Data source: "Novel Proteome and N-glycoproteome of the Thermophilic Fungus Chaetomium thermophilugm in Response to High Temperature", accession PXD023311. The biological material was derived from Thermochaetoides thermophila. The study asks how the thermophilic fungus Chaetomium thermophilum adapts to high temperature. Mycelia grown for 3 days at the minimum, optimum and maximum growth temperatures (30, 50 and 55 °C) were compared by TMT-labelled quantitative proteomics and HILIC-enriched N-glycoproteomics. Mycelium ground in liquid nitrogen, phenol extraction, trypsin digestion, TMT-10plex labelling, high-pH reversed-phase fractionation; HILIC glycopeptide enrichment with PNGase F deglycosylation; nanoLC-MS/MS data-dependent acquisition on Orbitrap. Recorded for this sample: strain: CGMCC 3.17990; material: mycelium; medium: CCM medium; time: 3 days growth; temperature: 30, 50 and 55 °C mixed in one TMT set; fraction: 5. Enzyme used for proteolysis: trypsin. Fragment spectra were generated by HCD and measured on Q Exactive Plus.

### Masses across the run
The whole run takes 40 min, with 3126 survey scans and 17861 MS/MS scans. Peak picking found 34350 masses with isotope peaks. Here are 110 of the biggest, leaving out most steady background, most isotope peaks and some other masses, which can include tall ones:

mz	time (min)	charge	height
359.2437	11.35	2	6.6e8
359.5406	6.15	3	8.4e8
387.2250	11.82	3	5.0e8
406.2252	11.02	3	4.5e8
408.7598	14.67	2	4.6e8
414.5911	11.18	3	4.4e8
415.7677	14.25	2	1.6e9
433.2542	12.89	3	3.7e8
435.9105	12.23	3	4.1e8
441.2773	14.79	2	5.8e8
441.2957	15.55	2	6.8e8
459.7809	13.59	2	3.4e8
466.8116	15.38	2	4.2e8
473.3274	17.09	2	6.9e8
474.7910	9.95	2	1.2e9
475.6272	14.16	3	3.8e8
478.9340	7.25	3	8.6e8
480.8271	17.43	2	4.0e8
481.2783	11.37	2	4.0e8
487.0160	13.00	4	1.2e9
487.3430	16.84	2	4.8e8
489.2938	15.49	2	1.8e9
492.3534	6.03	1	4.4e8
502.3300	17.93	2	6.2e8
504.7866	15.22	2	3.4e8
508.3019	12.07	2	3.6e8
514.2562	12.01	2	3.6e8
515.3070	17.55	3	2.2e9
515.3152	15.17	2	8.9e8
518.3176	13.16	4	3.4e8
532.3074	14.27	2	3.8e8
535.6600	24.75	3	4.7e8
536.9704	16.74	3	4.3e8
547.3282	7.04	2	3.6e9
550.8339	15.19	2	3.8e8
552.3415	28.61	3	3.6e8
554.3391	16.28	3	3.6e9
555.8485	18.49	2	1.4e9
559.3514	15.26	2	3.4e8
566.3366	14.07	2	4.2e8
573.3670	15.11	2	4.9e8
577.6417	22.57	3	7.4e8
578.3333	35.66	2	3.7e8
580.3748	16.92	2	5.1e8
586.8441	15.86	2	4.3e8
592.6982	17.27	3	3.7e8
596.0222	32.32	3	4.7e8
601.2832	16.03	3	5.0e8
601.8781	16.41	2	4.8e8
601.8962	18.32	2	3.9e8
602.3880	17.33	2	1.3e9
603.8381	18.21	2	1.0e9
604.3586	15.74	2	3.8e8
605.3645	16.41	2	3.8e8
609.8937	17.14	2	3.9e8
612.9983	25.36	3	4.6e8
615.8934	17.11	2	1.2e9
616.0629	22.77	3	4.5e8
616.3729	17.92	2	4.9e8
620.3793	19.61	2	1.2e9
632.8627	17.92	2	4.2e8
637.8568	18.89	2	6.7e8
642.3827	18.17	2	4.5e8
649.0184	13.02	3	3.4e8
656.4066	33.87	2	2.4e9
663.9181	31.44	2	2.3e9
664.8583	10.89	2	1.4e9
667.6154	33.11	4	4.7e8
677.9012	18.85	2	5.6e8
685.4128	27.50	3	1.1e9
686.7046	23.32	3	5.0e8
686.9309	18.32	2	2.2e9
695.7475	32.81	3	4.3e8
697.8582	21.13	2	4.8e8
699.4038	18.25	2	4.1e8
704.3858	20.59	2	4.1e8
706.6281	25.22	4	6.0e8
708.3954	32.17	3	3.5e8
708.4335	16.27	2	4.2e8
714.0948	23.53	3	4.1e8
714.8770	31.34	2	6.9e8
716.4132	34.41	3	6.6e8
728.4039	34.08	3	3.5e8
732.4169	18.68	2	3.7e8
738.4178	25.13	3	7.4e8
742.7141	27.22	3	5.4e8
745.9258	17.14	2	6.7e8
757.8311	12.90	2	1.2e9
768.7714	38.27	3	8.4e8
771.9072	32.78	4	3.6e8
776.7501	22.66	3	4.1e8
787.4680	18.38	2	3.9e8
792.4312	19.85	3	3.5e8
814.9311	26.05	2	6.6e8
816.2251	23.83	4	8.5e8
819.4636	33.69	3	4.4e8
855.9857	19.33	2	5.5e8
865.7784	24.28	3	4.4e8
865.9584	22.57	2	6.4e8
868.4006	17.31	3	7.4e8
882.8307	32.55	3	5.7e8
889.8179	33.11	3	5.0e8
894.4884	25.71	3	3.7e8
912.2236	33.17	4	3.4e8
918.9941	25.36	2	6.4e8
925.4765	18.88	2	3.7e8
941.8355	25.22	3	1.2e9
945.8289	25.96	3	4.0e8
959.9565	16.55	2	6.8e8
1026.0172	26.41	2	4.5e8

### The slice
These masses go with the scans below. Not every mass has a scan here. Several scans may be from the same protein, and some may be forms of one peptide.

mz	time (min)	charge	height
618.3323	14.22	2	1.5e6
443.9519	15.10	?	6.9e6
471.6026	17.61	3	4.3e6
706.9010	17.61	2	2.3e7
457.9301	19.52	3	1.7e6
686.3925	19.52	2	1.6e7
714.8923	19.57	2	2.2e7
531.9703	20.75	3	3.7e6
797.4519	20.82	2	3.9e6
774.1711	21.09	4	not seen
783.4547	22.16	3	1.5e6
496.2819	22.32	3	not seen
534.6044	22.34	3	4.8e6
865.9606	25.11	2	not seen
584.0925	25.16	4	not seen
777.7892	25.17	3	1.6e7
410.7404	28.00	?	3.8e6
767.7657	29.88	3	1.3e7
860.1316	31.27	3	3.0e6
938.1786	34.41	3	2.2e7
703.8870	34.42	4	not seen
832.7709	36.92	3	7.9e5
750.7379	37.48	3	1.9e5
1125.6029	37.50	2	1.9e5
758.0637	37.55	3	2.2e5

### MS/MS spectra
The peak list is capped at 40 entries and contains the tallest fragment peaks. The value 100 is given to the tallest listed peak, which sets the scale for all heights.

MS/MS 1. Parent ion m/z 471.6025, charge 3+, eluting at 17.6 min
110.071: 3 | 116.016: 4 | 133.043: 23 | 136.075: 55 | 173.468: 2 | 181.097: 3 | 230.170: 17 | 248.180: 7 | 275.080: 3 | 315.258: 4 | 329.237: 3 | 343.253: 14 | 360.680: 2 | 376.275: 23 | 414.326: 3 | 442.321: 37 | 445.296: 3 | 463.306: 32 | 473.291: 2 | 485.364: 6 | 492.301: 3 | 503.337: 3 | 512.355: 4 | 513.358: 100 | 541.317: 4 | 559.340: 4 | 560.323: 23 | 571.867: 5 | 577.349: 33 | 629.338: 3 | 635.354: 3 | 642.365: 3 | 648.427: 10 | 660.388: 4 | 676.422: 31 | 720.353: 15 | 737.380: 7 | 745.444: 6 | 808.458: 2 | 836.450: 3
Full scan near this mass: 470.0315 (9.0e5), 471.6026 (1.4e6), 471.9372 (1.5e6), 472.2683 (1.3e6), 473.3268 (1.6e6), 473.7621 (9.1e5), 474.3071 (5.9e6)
Peak identities: {"y1": 376.275, "y2": 463.306, "y3": 577.349, "y4": 737.380, "b1": 343.253, "b2": 442.321, "b3": 513.358, "b4": 676.422, "b5": 836.450, "y2-H2O": 445.296, "y3-H2O": 559.340, "y3-NH3": 560.323, "y4-NH3": 720.353, "y4-NH3++": 360.680, "a1": 315.258, "a2": 414.326, "a3": 485.364, "a4": 648.427, "a5": 808.458, "int(C[Carbamidomethyl]N)": 275.080, "immonium C(cam)": 133.043, "immonium Y": 136.075, "whole tag": 230.170}
Assignment: [TMT6plex]-LVAYC[Carbamidomethyl]NSK[TMT6plex]
Match confidence: almost certain, 99%
From: Reductase-like protein (CTHT_0035900, G0S725, Chaetomium thermophilum)

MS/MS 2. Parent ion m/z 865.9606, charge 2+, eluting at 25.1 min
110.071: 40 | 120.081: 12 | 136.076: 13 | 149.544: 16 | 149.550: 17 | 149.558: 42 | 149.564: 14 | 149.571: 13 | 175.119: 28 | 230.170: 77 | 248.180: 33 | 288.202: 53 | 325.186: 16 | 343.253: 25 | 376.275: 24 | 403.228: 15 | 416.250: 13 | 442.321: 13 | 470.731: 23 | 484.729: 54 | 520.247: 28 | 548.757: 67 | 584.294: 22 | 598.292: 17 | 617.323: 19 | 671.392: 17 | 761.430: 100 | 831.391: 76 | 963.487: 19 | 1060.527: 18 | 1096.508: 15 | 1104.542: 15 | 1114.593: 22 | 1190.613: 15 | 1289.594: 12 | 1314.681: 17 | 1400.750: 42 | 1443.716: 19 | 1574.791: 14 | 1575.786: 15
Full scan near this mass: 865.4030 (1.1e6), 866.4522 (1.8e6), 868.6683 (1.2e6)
Peak identities: {"y1": 175.119, "y2": 288.202, "y3": 403.228, "y5": 617.323, "y10": 1060.527, "y13": 1289.594, "b1": 343.253, "b2": 442.321, "b5": 671.392, "b10": 1114.593, "b13": 1443.716, "whole tag": 230.170}
Assignment: [TMT6plex]-LVGGDSAGIDVDDLR
Match confidence: almost certain, 99%
From: HECT-type E3 ubiquitin transferase (CTHT_0042980, G0SAP1, Chaetomium thermophilum)

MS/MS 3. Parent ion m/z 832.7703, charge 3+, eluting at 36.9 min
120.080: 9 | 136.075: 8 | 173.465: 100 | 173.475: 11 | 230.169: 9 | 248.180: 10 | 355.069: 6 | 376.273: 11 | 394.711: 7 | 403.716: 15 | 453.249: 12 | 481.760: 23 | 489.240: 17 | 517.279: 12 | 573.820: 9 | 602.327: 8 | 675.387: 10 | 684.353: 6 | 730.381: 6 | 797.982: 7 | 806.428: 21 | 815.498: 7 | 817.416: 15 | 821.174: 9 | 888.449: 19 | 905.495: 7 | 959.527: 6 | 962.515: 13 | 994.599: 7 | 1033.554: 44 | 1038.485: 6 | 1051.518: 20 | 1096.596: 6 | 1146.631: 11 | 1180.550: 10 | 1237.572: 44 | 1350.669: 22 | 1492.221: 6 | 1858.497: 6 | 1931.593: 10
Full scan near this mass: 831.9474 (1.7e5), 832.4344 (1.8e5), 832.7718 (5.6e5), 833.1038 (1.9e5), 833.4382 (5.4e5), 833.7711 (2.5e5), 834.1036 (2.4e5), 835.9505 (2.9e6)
Peak identities: {"y5": 489.240, "y6": 602.327, "y7": 730.381, "y8": 817.416, "y9": 888.449, "y10": 1051.518, "y11": 1180.550, "y12": 1237.572, "y13": 1350.669, "b5": 675.387, "b6": 806.428, "b7": 905.495, "b8": 962.515, "b9": 1033.554, "b10": 1146.631, "immonium Y": 136.075, "whole tag": 230.169}
Assignment: [TMT6plex]-GTVSTMVGAILGEYASQLGAGER
Match confidence: almost certain, 99%
From: tetrahydrofolate synthase (CTHT_0073830, G0SHY6, Chaetomium thermophilum)

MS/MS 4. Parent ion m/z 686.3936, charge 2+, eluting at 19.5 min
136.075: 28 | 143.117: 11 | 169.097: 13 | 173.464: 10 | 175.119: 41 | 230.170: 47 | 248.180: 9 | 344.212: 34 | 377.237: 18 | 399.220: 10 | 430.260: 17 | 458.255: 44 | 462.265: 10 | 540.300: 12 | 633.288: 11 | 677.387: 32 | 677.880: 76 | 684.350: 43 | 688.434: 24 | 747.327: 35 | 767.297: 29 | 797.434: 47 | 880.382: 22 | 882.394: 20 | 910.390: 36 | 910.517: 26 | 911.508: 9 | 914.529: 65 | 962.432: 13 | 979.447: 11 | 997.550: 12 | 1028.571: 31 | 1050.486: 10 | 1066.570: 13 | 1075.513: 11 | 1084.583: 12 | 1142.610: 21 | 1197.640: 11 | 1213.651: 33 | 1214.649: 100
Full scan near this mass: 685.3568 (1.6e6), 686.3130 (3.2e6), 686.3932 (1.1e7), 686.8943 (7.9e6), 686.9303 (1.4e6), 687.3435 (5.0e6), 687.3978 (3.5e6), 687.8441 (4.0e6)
Peak identities: {"y1": 175.119, "y4": 462.265, "y6": 688.434, "y8": 914.529, "y9": 1028.571, "b1": 344.212, "b2": 458.255, "b4": 684.350, "b5": 797.434, "b6": 910.517, "b7": 997.550, "b8": 1084.583, "b8-H2O": 1066.570, "a2": 430.260, "p-H2O++": 677.387, "p-NH3++": 677.880, "int(PELIS)": 540.300, "whole tag": 230.170}
Assignment: [TMT6plex]-NNPELISSLR
Match confidence: almost certain, 99%
From: GCS light chain (CTHT_0051000, G0SD97, Chaetomium thermophilum)

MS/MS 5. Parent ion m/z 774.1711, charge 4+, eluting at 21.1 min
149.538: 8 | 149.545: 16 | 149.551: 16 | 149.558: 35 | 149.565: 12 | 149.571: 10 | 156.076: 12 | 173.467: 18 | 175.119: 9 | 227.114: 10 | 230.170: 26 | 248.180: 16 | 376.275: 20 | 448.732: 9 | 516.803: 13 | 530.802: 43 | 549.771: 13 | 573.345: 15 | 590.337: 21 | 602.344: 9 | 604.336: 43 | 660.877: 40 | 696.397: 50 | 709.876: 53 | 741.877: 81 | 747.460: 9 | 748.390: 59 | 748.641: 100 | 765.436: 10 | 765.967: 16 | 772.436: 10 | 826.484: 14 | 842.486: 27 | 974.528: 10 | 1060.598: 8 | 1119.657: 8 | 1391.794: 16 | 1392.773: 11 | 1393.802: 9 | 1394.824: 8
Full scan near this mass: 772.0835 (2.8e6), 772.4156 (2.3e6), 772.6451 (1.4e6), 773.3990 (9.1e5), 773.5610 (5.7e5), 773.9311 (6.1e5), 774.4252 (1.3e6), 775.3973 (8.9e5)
Peak identities: {"y1": 376.275, "y11++": 842.486, "b7++": 448.732, "b9++": 549.771, "y3-NH3": 602.344, "y5-NH3": 772.436, "whole tag": 230.170}
Assignment: [TMT6plex]-GVH[Carbamidomethyl]AMGGMAAQIPIK[TMT6plex]DDPVANEK[TMT6plex]
Match confidence: less likely, 30%
Competing matches: [TMT6plex]-GVHAM[Carbamidomethyl]GGMAAQIPIK[TMT6plex]DDPVANEK[TMT6plex] (less likely, 5%); another sequence or form (more likely than not, 65%)
Too few site-determining ions to place the modification firmly.
From: Malate synthase (CTHT_0012510, G0S166, Chaetomium thermophilum), if the peptide is right

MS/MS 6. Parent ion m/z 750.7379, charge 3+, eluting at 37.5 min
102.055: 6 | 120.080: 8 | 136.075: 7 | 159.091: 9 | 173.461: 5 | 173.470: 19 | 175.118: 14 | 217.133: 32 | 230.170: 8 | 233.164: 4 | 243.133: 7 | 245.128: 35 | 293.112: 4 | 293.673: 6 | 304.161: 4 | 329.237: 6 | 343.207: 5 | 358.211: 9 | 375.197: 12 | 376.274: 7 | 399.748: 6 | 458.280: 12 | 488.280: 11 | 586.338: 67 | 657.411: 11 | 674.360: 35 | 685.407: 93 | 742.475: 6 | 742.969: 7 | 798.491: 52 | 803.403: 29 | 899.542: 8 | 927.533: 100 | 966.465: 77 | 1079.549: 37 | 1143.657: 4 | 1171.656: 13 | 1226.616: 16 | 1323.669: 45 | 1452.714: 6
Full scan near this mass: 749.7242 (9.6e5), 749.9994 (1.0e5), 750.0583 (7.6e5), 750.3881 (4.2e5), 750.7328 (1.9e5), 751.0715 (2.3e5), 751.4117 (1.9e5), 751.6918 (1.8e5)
Peak identities: {"y1": 175.118, "y2": 304.161, "y3": 375.197, "y4": 488.280, "y5": 674.360, "y6": 803.403, "y7": 966.465, "y8": 1079.549, "y9": 1226.616, "y10": 1323.669, "y11": 1452.714, "b1": 329.237, "b2": 458.280, "b3": 586.338, "b4": 685.407, "b5": 798.491, "b6": 927.533, "b8": 1171.656, "a4": 657.411, "a6": 899.542, "a8": 1143.657, "int(PF-CO)": 217.133, "int(LE)": 243.133, "int(PF)": 245.128, "int(YE)": 293.112, "int(PFI)": 358.211, "immonium E": 102.055, "immonium F": 120.080, "immonium Y": 136.075, "immonium W": 159.091, "whole tag": 230.170}
Assignment: [TMT6plex]-VEQVLEPFIYEWIAER
Match confidence: almost certain, 99%
From: D-2-hydroxyglutarate dehydrogenase, mitochondrial (CTHT_0069840, G0SHF5, Chaetomium thermophilum)

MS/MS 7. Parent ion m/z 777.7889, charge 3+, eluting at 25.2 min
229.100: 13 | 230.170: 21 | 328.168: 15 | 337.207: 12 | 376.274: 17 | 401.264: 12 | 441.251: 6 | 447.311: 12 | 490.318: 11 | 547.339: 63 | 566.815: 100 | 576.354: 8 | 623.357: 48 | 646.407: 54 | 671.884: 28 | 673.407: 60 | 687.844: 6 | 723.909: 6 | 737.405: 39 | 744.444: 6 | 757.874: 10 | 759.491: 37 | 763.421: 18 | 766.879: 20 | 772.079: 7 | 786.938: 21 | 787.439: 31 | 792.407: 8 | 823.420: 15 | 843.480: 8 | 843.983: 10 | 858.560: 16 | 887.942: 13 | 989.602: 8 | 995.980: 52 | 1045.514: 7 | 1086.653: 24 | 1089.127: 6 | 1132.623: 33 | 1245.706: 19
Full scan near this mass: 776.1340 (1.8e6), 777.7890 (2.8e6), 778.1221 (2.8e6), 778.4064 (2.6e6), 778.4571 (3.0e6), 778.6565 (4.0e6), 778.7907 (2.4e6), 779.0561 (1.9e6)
Peak identities: {"y1": 376.274, "y2": 490.318, "y3": 547.339, "y4": 646.407, "y5": 759.491, "y6": 858.560, "y7": 989.602, "y8": 1086.653, "b3++": 401.264, "b6": 1132.623, "b6++": 566.815, "b7": 1245.706, "b7++": 623.357, "b8++": 671.884, "b9++": 737.405, "b10++": 786.938, "b11++": 843.480, "int(PM)": 229.100, "int(PMV)": 328.168, "int(IPMV)": 441.251, "whole tag": 230.170, "b10++ 13C": 787.439, "b11++ 13C": 843.983}
Assignment: [TMT6plex]-VK[TMT6plex]DSEDIPMVIVGNK[TMT6plex]
Match confidence: almost certain, 99%
From: Putative GTP-binding protein (CTHT_0013010, G0S1B5, Chaetomium thermophilum)

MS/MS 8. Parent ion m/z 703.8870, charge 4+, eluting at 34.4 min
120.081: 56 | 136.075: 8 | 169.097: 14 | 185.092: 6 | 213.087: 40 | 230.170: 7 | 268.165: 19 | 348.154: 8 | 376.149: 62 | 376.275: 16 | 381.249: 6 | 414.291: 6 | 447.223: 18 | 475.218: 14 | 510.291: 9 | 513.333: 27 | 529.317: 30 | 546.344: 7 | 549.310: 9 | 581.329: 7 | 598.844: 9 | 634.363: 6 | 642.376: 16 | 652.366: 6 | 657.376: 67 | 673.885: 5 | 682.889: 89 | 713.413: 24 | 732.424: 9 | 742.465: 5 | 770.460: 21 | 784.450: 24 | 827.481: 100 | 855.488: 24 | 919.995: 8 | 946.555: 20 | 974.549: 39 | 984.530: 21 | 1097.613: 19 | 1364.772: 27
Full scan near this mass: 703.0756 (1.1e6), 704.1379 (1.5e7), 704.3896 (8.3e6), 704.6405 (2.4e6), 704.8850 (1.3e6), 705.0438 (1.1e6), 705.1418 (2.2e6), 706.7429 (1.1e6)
Peak identities: {"y1": 376.275, "y2": 513.333, "y3": 642.376, "y4": 713.413, "y5": 784.450, "y6": 855.488, "y7": 984.530, "y8": 1097.613, "y8++": 549.310, "y9++": 598.844, "y10++": 634.363, "y11": 1364.772, "y11++": 682.889, "y12++": 732.424, "y15++": 919.995, "b2": 414.291, "b3": 529.317, "b4": 657.376, "b5": 770.460, "b6": 827.481, "b7": 974.549, "y11-H2O++": 673.885, "a5": 742.465, "a7": 946.555, "int(PA)": 169.097, "int(PD-CO)": 185.092, "int(PD)": 213.087, "int(VPA)": 268.165, "int(PDY)": 376.149, "int(PAVL)": 381.249, "int(PDYV)": 475.218, "int(PAVLE)": 510.291, "int(PAVLEA)": 581.329, "immonium F": 120.081, "immonium Y": 136.075, "whole tag": 230.170}
Assignment: [TMT6plex]-ALDQLGFPDYVPAVLEAAAEHK[TMT6plex]
Match confidence: almost certain, 99%
From: NCT transcriptional regulatory complex subunit B (CTHT_0012330, G0S148, Chaetomium thermophilum)

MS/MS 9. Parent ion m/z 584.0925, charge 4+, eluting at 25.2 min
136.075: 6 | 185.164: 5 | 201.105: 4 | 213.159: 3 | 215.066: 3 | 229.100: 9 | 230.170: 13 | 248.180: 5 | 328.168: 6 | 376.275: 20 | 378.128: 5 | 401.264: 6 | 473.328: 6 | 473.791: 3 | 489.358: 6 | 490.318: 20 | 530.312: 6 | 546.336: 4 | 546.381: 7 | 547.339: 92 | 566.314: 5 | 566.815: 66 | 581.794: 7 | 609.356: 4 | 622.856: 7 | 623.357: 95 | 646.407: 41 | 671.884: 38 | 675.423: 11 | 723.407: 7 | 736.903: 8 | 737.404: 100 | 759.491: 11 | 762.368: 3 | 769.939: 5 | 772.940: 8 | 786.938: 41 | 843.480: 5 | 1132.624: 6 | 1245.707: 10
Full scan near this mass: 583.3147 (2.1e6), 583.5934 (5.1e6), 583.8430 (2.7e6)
Peak identities: {"y1": 376.275, "y2": 490.318, "y3": 547.339, "y4": 646.407, "y5": 759.491, "b3++": 401.264, "b6": 1132.624, "b6++": 566.815, "b7": 1245.707, "b7++": 623.357, "b8++": 671.884, "b9++": 737.404, "b10++": 786.938, "b11++": 843.480, "y3-NH3": 530.312, "int(VI-CO)": 185.164, "int(PM-CO)": 201.105, "int(VI)": 213.159, "int(PM)": 229.100, "int(PMV)": 328.168, "whole tag": 230.170}
Assignment: [TMT6plex]-VK[TMT6plex]DSEDIPMVIVGNK[TMT6plex] as its M+2 isotope
Match confidence: almost certain, 99%
From: Putative GTP-binding protein (CTHT_0013010, G0S1B5, Chaetomium thermophilum)

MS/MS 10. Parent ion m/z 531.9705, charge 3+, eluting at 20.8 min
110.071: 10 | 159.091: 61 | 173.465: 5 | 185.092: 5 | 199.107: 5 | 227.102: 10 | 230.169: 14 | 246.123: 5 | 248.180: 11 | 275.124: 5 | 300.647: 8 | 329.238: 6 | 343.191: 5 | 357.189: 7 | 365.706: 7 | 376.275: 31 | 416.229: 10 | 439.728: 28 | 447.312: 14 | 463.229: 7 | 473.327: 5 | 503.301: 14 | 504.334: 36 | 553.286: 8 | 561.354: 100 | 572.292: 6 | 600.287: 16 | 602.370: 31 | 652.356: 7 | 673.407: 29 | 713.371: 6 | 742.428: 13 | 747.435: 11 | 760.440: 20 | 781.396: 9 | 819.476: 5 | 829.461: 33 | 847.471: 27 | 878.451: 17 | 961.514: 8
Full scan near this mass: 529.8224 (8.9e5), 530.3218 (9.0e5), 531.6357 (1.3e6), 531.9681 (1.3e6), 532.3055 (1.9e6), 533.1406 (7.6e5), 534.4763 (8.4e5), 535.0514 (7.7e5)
Peak identities: {"y1": 376.275, "y2": 447.312, "y3": 504.334, "y4": 561.354, "y5": 747.435, "b1": 329.238, "b3": 503.301, "b4": 602.370, "b5": 673.407, "b6": 760.440, "b7": 847.471, "y5-NH3++": 365.706, "b6-H2O": 742.428, "b7-H2O": 829.461, "a7": 819.476, "immonium W": 159.091, "whole tag": 230.169}
Assignment: [TMT6plex]-VSSVASSWGGAK[TMT6plex]
Match confidence: almost certain, 99%
From: von willebrand factor (VWF) type A domain-containing protein (CTHT_0026150, G0S6B4, Chaetomium thermophilum)

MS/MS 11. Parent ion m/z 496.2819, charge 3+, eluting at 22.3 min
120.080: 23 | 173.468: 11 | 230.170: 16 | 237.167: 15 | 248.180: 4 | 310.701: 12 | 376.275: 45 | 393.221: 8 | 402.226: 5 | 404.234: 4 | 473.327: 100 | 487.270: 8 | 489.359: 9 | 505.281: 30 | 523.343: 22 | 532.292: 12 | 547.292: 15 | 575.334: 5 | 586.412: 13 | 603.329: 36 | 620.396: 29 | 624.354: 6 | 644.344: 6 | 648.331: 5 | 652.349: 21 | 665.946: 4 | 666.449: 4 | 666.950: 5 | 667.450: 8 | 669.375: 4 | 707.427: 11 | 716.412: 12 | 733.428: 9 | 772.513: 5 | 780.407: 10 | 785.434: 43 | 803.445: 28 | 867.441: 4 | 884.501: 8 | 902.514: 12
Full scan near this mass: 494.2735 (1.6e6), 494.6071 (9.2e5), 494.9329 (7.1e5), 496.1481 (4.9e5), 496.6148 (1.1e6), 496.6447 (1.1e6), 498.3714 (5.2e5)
Peak identities: no ion series assigned
Assignment: unknown

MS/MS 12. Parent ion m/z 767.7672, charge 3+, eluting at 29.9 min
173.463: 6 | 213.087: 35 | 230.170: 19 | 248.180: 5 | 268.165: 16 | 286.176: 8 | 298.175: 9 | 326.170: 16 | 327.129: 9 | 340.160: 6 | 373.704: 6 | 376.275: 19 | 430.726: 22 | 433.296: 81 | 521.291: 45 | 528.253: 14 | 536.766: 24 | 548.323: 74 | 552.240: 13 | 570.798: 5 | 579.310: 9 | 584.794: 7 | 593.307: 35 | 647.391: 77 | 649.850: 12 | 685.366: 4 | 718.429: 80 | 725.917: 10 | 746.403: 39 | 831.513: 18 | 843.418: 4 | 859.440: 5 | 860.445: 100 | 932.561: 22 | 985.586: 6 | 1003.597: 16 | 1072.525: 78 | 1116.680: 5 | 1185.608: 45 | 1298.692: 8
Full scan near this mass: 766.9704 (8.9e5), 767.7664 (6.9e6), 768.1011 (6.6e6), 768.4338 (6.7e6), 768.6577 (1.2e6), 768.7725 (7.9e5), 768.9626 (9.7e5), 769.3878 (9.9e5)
Peak identities: {"y1": 376.275, "y2": 433.296, "y3": 548.323, "y4": 647.391, "y5": 718.429, "y6": 831.513, "y7": 932.561, "y8": 1003.597, "y9": 1116.680, "b2": 521.291, "b4": 746.403, "b5": 860.445, "b7": 1072.525, "b8": 1185.608, "b9": 1298.692, "y8-H2O": 985.586, "b5-NH3": 843.418, "int(PD)": 213.087, "int(IAT-H2O)": 268.165, "int(IAT)": 286.176, "int(PDI)": 326.170, "int(NPD)": 327.129, "int(PQN)": 340.160, "int(PQNPD)": 552.240, "whole tag": 230.170}
Assignment: [TMT6plex]-YQPQNPDIIATLAVDGK[TMT6plex]
Match confidence: almost certain, 99%
From: Histone-binding protein RBBP4-like N-terminal domain-containing protein (CTHT_0028490, G0S7Q9, Chaetomium thermophilum)

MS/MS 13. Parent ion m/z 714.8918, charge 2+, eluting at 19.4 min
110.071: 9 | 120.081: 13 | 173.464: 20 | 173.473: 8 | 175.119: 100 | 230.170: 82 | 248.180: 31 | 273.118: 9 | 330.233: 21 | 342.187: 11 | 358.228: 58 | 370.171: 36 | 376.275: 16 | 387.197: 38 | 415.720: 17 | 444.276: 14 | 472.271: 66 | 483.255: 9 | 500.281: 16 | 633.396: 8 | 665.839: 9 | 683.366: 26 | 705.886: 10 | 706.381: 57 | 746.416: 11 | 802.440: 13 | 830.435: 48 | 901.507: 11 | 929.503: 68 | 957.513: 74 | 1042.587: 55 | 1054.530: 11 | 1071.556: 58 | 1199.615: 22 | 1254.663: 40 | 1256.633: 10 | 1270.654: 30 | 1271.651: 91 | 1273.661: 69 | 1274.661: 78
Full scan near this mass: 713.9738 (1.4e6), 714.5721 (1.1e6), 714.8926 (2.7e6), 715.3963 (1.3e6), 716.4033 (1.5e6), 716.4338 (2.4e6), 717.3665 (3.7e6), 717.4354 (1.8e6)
Peak identities: {"y1": 175.119, "y3": 387.197, "y4": 500.281, "y6": 746.416, "y8": 957.513, "y9": 1071.556, "b1": 358.228, "b2": 472.271, "b4": 683.366, "b5": 830.435, "b6": 929.503, "b7": 1042.587, "b9": 1254.663, "y2-NH3": 273.118, "y3-NH3": 370.171, "y4-NH3": 483.255, "y9-NH3": 1054.530, "a1": 330.233, "a2": 444.276, "a5": 802.440, "a6": 901.507, "p-H2O++": 705.886, "p-NH3++": 706.381, "immonium F": 120.081, "whole tag": 230.170}
Assignment: [TMT6plex]-QNPNFVLPDR
Match confidence: almost certain, 99%
From: Malate synthase (CTHT_0012510, G0S166, Chaetomium thermophilum)

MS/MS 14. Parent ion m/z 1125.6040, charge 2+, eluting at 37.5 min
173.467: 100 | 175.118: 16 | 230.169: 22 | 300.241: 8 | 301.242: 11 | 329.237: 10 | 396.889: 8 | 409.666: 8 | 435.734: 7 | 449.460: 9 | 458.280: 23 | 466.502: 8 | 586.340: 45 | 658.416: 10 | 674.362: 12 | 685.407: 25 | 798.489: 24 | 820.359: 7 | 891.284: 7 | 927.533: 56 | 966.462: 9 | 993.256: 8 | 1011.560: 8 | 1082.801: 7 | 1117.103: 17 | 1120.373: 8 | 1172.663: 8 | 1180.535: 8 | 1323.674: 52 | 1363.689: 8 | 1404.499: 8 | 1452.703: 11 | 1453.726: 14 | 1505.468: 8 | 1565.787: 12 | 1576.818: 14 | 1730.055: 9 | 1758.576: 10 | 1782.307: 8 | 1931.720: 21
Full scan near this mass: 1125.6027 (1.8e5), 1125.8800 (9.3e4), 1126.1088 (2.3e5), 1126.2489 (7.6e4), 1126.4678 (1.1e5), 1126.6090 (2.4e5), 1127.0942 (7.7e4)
The same neutral mass as scan 6, at another charge and at about the same time. Recurring here: that scan's b4, b5, b6, y1, y5, y7, y10 and y11.
Peak identities: {"y1": 175.118, "y5": 674.362, "y7": 966.462, "y10": 1323.674, "y11": 1452.703, "y12": 1565.787, "b1": 329.237, "b2": 458.280, "b3": 586.340, "b4": 685.407, "b5": 798.489, "b6": 927.533, "b11": 1576.818, "a1": 301.242, "p-NH3++": 1117.103, "whole tag": 230.169}
Assignment: [TMT6plex]-VEQVLEPFIYEWIAER
Match confidence: almost certain, 99%
From: D-2-hydroxyglutarate dehydrogenase, mitochondrial (CTHT_0069840, G0SHF5, Chaetomium thermophilum)

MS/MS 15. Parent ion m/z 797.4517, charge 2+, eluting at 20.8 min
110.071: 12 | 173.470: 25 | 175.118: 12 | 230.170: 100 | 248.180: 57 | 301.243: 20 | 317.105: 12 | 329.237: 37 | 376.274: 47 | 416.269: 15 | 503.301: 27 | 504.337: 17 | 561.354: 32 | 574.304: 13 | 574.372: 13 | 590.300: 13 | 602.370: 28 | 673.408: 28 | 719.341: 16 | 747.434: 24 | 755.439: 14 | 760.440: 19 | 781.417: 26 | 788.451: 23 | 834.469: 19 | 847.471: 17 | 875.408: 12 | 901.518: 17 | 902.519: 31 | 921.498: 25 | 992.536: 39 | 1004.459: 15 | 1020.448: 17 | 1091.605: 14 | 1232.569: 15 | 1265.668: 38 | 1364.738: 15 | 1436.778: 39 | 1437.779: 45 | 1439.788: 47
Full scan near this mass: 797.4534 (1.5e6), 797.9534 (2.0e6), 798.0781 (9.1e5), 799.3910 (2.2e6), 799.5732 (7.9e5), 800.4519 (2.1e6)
Same neutral mass as scan 10, in a different charge state and at about the same time. Shared peaks include that scan's b4, b5, b6, b7, y1, y3, y4 and y5.
Peak identities: {"y1": 376.274, "y3": 504.337, "y4": 561.354, "y5": 747.434, "y6": 834.469, "y7": 921.498, "y8": 992.536, "y9": 1091.605, "y11": 1265.668, "b1": 329.237, "b2": 416.269, "b3": 503.301, "b4": 602.370, "b5": 673.408, "b6": 760.440, "b7": 847.471, "a1": 301.243, "a4": 574.372, "p-H2O++": 788.451, "whole tag": 230.170}
Assignment: [TMT6plex]-VSSVASSWGGAK[TMT6plex]
Match confidence: almost certain, 99%
From: von willebrand factor (VWF) type A domain-containing protein (CTHT_0026150, G0S6B4, Chaetomium thermophilum)

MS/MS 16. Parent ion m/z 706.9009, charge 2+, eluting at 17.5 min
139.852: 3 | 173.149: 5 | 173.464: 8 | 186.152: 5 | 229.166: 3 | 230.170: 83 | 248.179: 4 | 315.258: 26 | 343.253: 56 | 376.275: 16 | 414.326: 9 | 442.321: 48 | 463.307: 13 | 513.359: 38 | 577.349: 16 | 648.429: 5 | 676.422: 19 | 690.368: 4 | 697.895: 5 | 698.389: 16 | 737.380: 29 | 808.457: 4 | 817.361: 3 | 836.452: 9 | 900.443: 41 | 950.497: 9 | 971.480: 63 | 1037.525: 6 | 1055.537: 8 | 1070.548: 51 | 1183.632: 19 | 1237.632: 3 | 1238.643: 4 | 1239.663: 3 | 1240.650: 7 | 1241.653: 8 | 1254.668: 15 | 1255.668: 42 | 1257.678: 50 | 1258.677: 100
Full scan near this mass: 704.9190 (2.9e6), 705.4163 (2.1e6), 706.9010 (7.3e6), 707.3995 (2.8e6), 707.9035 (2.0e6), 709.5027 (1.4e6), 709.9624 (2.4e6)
Same neutral mass as scan 1, at another charge and at about the same time. Shared peaks include scan 1's b2, b3, b4, b5, y1, y2, y3 and y4.
Peak identities: {"y1": 376.275, "y2": 463.307, "y3": 577.349, "y4": 737.380, "y5": 900.443, "y6": 971.480, "y7": 1070.548, "b1": 343.253, "b2": 442.321, "b3": 513.359, "b4": 676.422, "b5": 836.452, "b6": 950.497, "b7": 1037.525, "a1": 315.258, "a2": 414.326, "a4": 648.429, "a5": 808.457, "p-H2O++": 697.895, "p-NH3++": 698.389, "whole tag": 230.170}
Assignment: [TMT6plex]-LVAYC[Carbamidomethyl]NSK[TMT6plex]
Match confidence: almost certain, 99%
From: Reductase-like protein (CTHT_0035900, G0S725, Chaetomium thermophilum)

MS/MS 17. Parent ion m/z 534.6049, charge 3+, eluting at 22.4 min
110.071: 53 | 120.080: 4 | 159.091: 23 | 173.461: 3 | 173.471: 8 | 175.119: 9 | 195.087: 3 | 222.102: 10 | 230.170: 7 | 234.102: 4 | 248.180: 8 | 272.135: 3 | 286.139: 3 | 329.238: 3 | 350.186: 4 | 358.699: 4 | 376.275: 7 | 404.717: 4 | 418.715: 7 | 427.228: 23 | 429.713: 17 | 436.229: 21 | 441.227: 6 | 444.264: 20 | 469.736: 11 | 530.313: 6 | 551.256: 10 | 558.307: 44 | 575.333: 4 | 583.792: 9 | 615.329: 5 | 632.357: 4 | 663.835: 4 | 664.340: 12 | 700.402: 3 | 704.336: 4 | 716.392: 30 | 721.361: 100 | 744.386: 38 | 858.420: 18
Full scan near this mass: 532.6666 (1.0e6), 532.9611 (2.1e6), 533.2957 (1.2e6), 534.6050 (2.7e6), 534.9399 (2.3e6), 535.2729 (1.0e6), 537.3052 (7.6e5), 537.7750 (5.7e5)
Peak identities: {"y1": 175.119, "y3": 436.229, "y4": 551.256, "y5": 664.340, "y6": 721.361, "y7": 858.420, "y7++": 429.713, "b1": 329.238, "b2": 444.264, "b3": 558.307, "b4": 744.386, "b5++": 441.227, "b6++": 469.736, "b8++": 583.792, "y2-NH3": 272.135, "y6-NH3": 704.336, "a3": 530.313, "a4": 716.392, "int(HG)": 195.087, "int(GLD)": 286.139, "immonium H": 110.071, "immonium F": 120.080, "immonium W": 159.091, "whole tag": 230.170}
Assignment: [TMT6plex]-VDNWHGLDFNR
Match confidence: almost certain, 99%
From: von willebrand factor (VWF) type A domain-containing protein (CTHT_0026150, G0S6B4, Chaetomium thermophilum)

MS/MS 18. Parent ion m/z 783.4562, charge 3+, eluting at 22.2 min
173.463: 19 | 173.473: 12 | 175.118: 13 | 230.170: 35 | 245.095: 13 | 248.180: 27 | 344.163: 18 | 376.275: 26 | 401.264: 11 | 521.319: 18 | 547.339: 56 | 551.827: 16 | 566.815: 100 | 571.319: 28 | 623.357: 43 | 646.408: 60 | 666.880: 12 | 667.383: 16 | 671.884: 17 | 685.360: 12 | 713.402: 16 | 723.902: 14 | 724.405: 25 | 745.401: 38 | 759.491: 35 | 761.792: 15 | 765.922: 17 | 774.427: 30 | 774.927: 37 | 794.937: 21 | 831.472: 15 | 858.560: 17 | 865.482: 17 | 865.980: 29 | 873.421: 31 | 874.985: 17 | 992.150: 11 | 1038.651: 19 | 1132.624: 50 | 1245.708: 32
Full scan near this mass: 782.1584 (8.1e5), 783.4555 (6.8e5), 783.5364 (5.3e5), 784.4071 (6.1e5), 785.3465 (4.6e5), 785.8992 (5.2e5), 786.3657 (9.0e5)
Peak identities: {"y1": 376.275, "y3": 547.339, "y4": 646.408, "y5": 759.491, "y6": 858.560, "y8++": 551.827, "b3++": 401.264, "b6": 1132.624, "b6++": 566.815, "b7": 1245.708, "b7++": 623.357, "b8++": 671.884, "b9++": 745.401, "b10++": 794.937, "y8-CH4SO": 1038.651, "p-CH4SO+++": 761.792, "int(PM[Oxidation])": 245.095, "int(PM[Oxidation]V)": 344.163, "whole tag": 230.170}
Assignment: [TMT6plex]-VK[TMT6plex]DSEDIPM[Oxidation]VIVGNK[TMT6plex] as its M+1 isotope
Match confidence: almost certain, 99%
From: Putative GTP-binding protein (CTHT_0013010, G0S1B5, Chaetomium thermophilum)

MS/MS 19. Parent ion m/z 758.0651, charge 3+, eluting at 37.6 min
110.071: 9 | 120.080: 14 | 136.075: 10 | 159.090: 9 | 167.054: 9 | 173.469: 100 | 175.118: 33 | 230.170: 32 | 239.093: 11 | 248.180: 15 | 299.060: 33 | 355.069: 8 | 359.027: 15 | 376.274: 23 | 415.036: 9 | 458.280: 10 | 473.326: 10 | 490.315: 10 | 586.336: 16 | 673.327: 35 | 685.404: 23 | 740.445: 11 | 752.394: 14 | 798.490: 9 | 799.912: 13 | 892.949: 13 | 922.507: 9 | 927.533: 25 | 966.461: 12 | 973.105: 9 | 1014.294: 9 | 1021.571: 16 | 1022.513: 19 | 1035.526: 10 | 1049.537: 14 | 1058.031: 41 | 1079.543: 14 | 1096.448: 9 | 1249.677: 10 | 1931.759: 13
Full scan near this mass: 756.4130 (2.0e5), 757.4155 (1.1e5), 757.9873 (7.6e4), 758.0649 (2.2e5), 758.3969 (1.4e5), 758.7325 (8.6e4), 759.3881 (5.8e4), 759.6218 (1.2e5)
Peak identities: no ion series assigned
Assignment: unidentified

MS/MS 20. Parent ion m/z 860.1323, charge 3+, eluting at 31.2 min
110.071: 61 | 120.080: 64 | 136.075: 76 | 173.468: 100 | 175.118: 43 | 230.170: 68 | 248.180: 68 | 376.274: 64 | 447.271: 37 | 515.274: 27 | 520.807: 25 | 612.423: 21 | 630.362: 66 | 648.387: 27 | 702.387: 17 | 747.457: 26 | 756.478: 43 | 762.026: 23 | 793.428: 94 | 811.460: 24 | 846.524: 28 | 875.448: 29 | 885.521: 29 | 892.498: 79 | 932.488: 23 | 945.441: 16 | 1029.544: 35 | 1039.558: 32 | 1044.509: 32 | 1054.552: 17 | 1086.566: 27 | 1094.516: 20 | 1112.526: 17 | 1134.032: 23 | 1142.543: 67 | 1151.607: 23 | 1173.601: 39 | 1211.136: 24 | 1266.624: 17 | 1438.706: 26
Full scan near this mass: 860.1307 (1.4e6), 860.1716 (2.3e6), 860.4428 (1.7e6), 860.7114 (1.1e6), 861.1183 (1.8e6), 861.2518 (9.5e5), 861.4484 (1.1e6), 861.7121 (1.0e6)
Peak identities: {"y1": 175.118, "y8": 932.488, "y9": 1029.544, "y9++": 515.274, "y10": 1086.566, "y11": 1173.601, "y17++": 875.448, "b4": 612.423, "b7": 885.521, "immonium F": 120.080, "immonium Y": 136.075, "whole tag": 230.170}
Assignment: [TMT6plex]-VVLATN[Deamidated]GYTAAISGPPQSLFQGR as its M+1 isotope
Match confidence: more likely than not, 75%
Competing matches: another sequence or form (less likely, 25%)
From: FAD dependent oxidoreductase domain-containing protein (CTHT_0044540, G0S948, Chaetomium thermophilum), if the peptide is right

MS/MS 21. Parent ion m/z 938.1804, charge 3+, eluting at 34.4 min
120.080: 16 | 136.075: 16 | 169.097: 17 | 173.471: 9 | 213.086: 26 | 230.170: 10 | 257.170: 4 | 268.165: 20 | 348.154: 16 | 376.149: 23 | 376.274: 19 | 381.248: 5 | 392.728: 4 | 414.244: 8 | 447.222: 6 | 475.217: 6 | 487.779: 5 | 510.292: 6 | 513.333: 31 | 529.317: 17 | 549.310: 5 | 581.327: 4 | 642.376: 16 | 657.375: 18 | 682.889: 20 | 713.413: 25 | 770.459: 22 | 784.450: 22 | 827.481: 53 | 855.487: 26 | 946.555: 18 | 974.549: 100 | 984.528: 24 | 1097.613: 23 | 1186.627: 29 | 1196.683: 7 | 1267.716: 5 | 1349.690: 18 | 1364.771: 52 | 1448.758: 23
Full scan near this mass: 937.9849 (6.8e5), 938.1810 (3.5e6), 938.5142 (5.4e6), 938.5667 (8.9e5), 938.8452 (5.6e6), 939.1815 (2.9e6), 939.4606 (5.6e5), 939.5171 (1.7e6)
The same neutral mass as scan 8, at another charge and at about the same time. Shared peaks include scan 8's y4, y5, y6, y7, y8, y8++, y11 and y11++.
Peak identities: {"y1": 376.274, "y2": 513.333, "y2++": 257.170, "y3": 642.376, "y4": 713.413, "y5": 784.450, "y5++": 392.728, "y6": 855.487, "y7": 984.528, "y8": 1097.613, "y8++": 549.310, "y9": 1196.683, "y10": 1267.716, "y11": 1364.771, "y11++": 682.889, "b3": 529.317, "b4": 657.375, "b5": 770.459, "b6": 827.481, "b7": 974.549, "b9": 1186.627, "b10": 1349.690, "b11": 1448.758, "a7": 946.555, "int(PA)": 169.097, "int(PD)": 213.086, "int(VPA)": 268.165, "int(PDY)": 376.149, "int(PAVL)": 381.248, "int(PDYV)": 475.217, "int(PAVLE)": 510.292, "int(PAVLEA)": 581.327, "immonium F": 120.080, "immonium Y": 136.075, "whole tag": 230.170}
Assignment: [TMT6plex]-ALDQLGFPDYVPAVLEAAAEHK[TMT6plex]
Match confidence: almost certain, 99%
From: NCT transcriptional regulatory complex subunit B (CTHT_0012330, G0S148, Chaetomium thermophilum)

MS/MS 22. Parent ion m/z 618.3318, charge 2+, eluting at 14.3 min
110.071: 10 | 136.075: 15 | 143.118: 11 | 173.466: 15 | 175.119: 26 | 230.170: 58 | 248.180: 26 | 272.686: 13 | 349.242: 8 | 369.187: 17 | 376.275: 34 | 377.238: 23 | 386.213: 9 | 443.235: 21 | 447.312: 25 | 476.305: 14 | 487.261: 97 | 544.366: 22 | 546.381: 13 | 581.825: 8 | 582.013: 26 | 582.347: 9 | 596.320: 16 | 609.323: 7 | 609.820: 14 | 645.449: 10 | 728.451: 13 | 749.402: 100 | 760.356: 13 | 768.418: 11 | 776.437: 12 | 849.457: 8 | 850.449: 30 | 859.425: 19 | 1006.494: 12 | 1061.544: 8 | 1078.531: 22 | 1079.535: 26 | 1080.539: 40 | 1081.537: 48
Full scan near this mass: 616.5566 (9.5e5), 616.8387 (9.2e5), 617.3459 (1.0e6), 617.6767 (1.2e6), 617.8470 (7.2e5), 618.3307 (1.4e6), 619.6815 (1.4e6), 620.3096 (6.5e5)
Peak identities: {"y1": 175.119, "y3": 386.213, "y4": 487.261, "y7": 760.356, "y8": 859.425, "b1": 377.238, "b2": 476.305, "b5": 749.402, "b6": 850.449, "b8": 1061.544, "y3-NH3": 369.187, "a1": 349.242, "p-H2O++": 609.323, "p-NH3++": 609.820, "whole tag": 230.170}
Assignment: [TMT6plex]-FVTGDTPNR
Match confidence: almost certain, 99%
From: Helicase-like protein (CTHT_0029420, G0S854, Chaetomium thermophilum)

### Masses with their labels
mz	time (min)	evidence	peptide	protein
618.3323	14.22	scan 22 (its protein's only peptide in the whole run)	[TMT6plex]-FVTGDTPNR	Helicase-like protein (G0S854) (rests on one peptide)
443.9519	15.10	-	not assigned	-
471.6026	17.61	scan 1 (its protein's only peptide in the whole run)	[TMT6plex]-LVAYC[Carbamidomethyl]NSK[TMT6plex]	Reductase-like protein (G0S725) (rests on one peptide)
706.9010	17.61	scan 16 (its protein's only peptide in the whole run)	[TMT6plex]-LVAYC[Carbamidomethyl]NSK[TMT6plex]	Reductase-like protein (G0S725) (rests on one peptide)
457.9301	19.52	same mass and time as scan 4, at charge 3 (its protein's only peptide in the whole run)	[TMT6plex]-NNPELISSLR	GCS light chain (G0SD97) (rests on one peptide)
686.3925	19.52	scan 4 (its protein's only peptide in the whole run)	[TMT6plex]-NNPELISSLR	GCS light chain (G0SD97) (rests on one peptide)
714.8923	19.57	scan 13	[TMT6plex]-QNPNFVLPDR	Malate synthase (G0S166)
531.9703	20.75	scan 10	[TMT6plex]-VSSVASSWGGAK[TMT6plex]	von willebrand factor (VWF) type A domain-containing protein (G0S6B4)
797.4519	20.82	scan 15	[TMT6plex]-VSSVASSWGGAK[TMT6plex]	von willebrand factor (VWF) type A domain-containing protein (G0S6B4)
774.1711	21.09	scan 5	[TMT6plex]-GVH[Carbamidomethyl]AMGGMAAQIPIK[TMT6plex]DDPVANEK[TMT6plex] (only a guess)	Malate synthase (G0S166), if the peptide is right
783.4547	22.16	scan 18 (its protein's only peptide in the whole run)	[TMT6plex]-VK[TMT6plex]DSEDIPM[Oxidation]VIVGNK[TMT6plex] as its M+1 isotope	Putative GTP-binding protein (G0S1B5) (rests on one peptide)
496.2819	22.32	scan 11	not assigned	-
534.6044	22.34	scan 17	[TMT6plex]-VDNWHGLDFNR	von willebrand factor (VWF) type A domain-containing protein (G0S6B4)
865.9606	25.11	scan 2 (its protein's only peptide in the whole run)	[TMT6plex]-LVGGDSAGIDVDDLR	HECT-type E3 ubiquitin transferase (G0SAP1) (rests on one peptide)
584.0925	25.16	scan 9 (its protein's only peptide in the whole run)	[TMT6plex]-VK[TMT6plex]DSEDIPMVIVGNK[TMT6plex] as its M+2 isotope	Putative GTP-binding protein (G0S1B5) (rests on one peptide)
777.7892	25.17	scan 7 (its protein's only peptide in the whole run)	[TMT6plex]-VK[TMT6plex]DSEDIPMVIVGNK[TMT6plex]	Putative GTP-binding protein (G0S1B5) (rests on one peptide)
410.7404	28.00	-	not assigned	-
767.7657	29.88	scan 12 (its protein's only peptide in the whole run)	[TMT6plex]-YQPQNPDIIATLAVDGK[TMT6plex]	Histone-binding protein RBBP4-like N-terminal domain-containing protein (G0S7Q9) (rests on one peptide)
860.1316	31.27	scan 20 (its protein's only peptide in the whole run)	[TMT6plex]-VVLATN[Deamidated]GYTAAISGPPQSLFQGR as its M+1 isotope (uncertain)	FAD dependent oxidoreductase domain-containing protein (G0S948), if the peptide is right (rests on one peptide)
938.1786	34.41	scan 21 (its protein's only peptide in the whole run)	[TMT6plex]-ALDQLGFPDYVPAVLEAAAEHK[TMT6plex]	NCT transcriptional regulatory complex subunit B (G0S148) (rests on one peptide)
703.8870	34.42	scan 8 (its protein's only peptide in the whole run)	[TMT6plex]-ALDQLGFPDYVPAVLEAAAEHK[TMT6plex]	NCT transcriptional regulatory complex subunit B (G0S148) (rests on one peptide)
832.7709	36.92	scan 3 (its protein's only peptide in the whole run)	[TMT6plex]-GTVSTMVGAILGEYASQLGAGER	tetrahydrofolate synthase (G0SHY6) (rests on one peptide)
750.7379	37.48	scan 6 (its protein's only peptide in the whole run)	[TMT6plex]-VEQVLEPFIYEWIAER	D-2-hydroxyglutarate dehydrogenase, mitochondrial (G0SHF5) (rests on one peptide)
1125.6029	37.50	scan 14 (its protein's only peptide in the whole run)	[TMT6plex]-VEQVLEPFIYEWIAER	D-2-hydroxyglutarate dehydrogenase, mitochondrial (G0SHF5) (rests on one peptide)
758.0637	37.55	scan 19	not assigned	-

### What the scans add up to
- Scans 10, 15 and 17: 2 peptides of von willebrand factor (VWF) type A domain-containing protein (CTHT_0026150, G0S6B4, Chaetomium thermophilum). These scans cover residues 418-428 and 583-594 of its 1161 residues.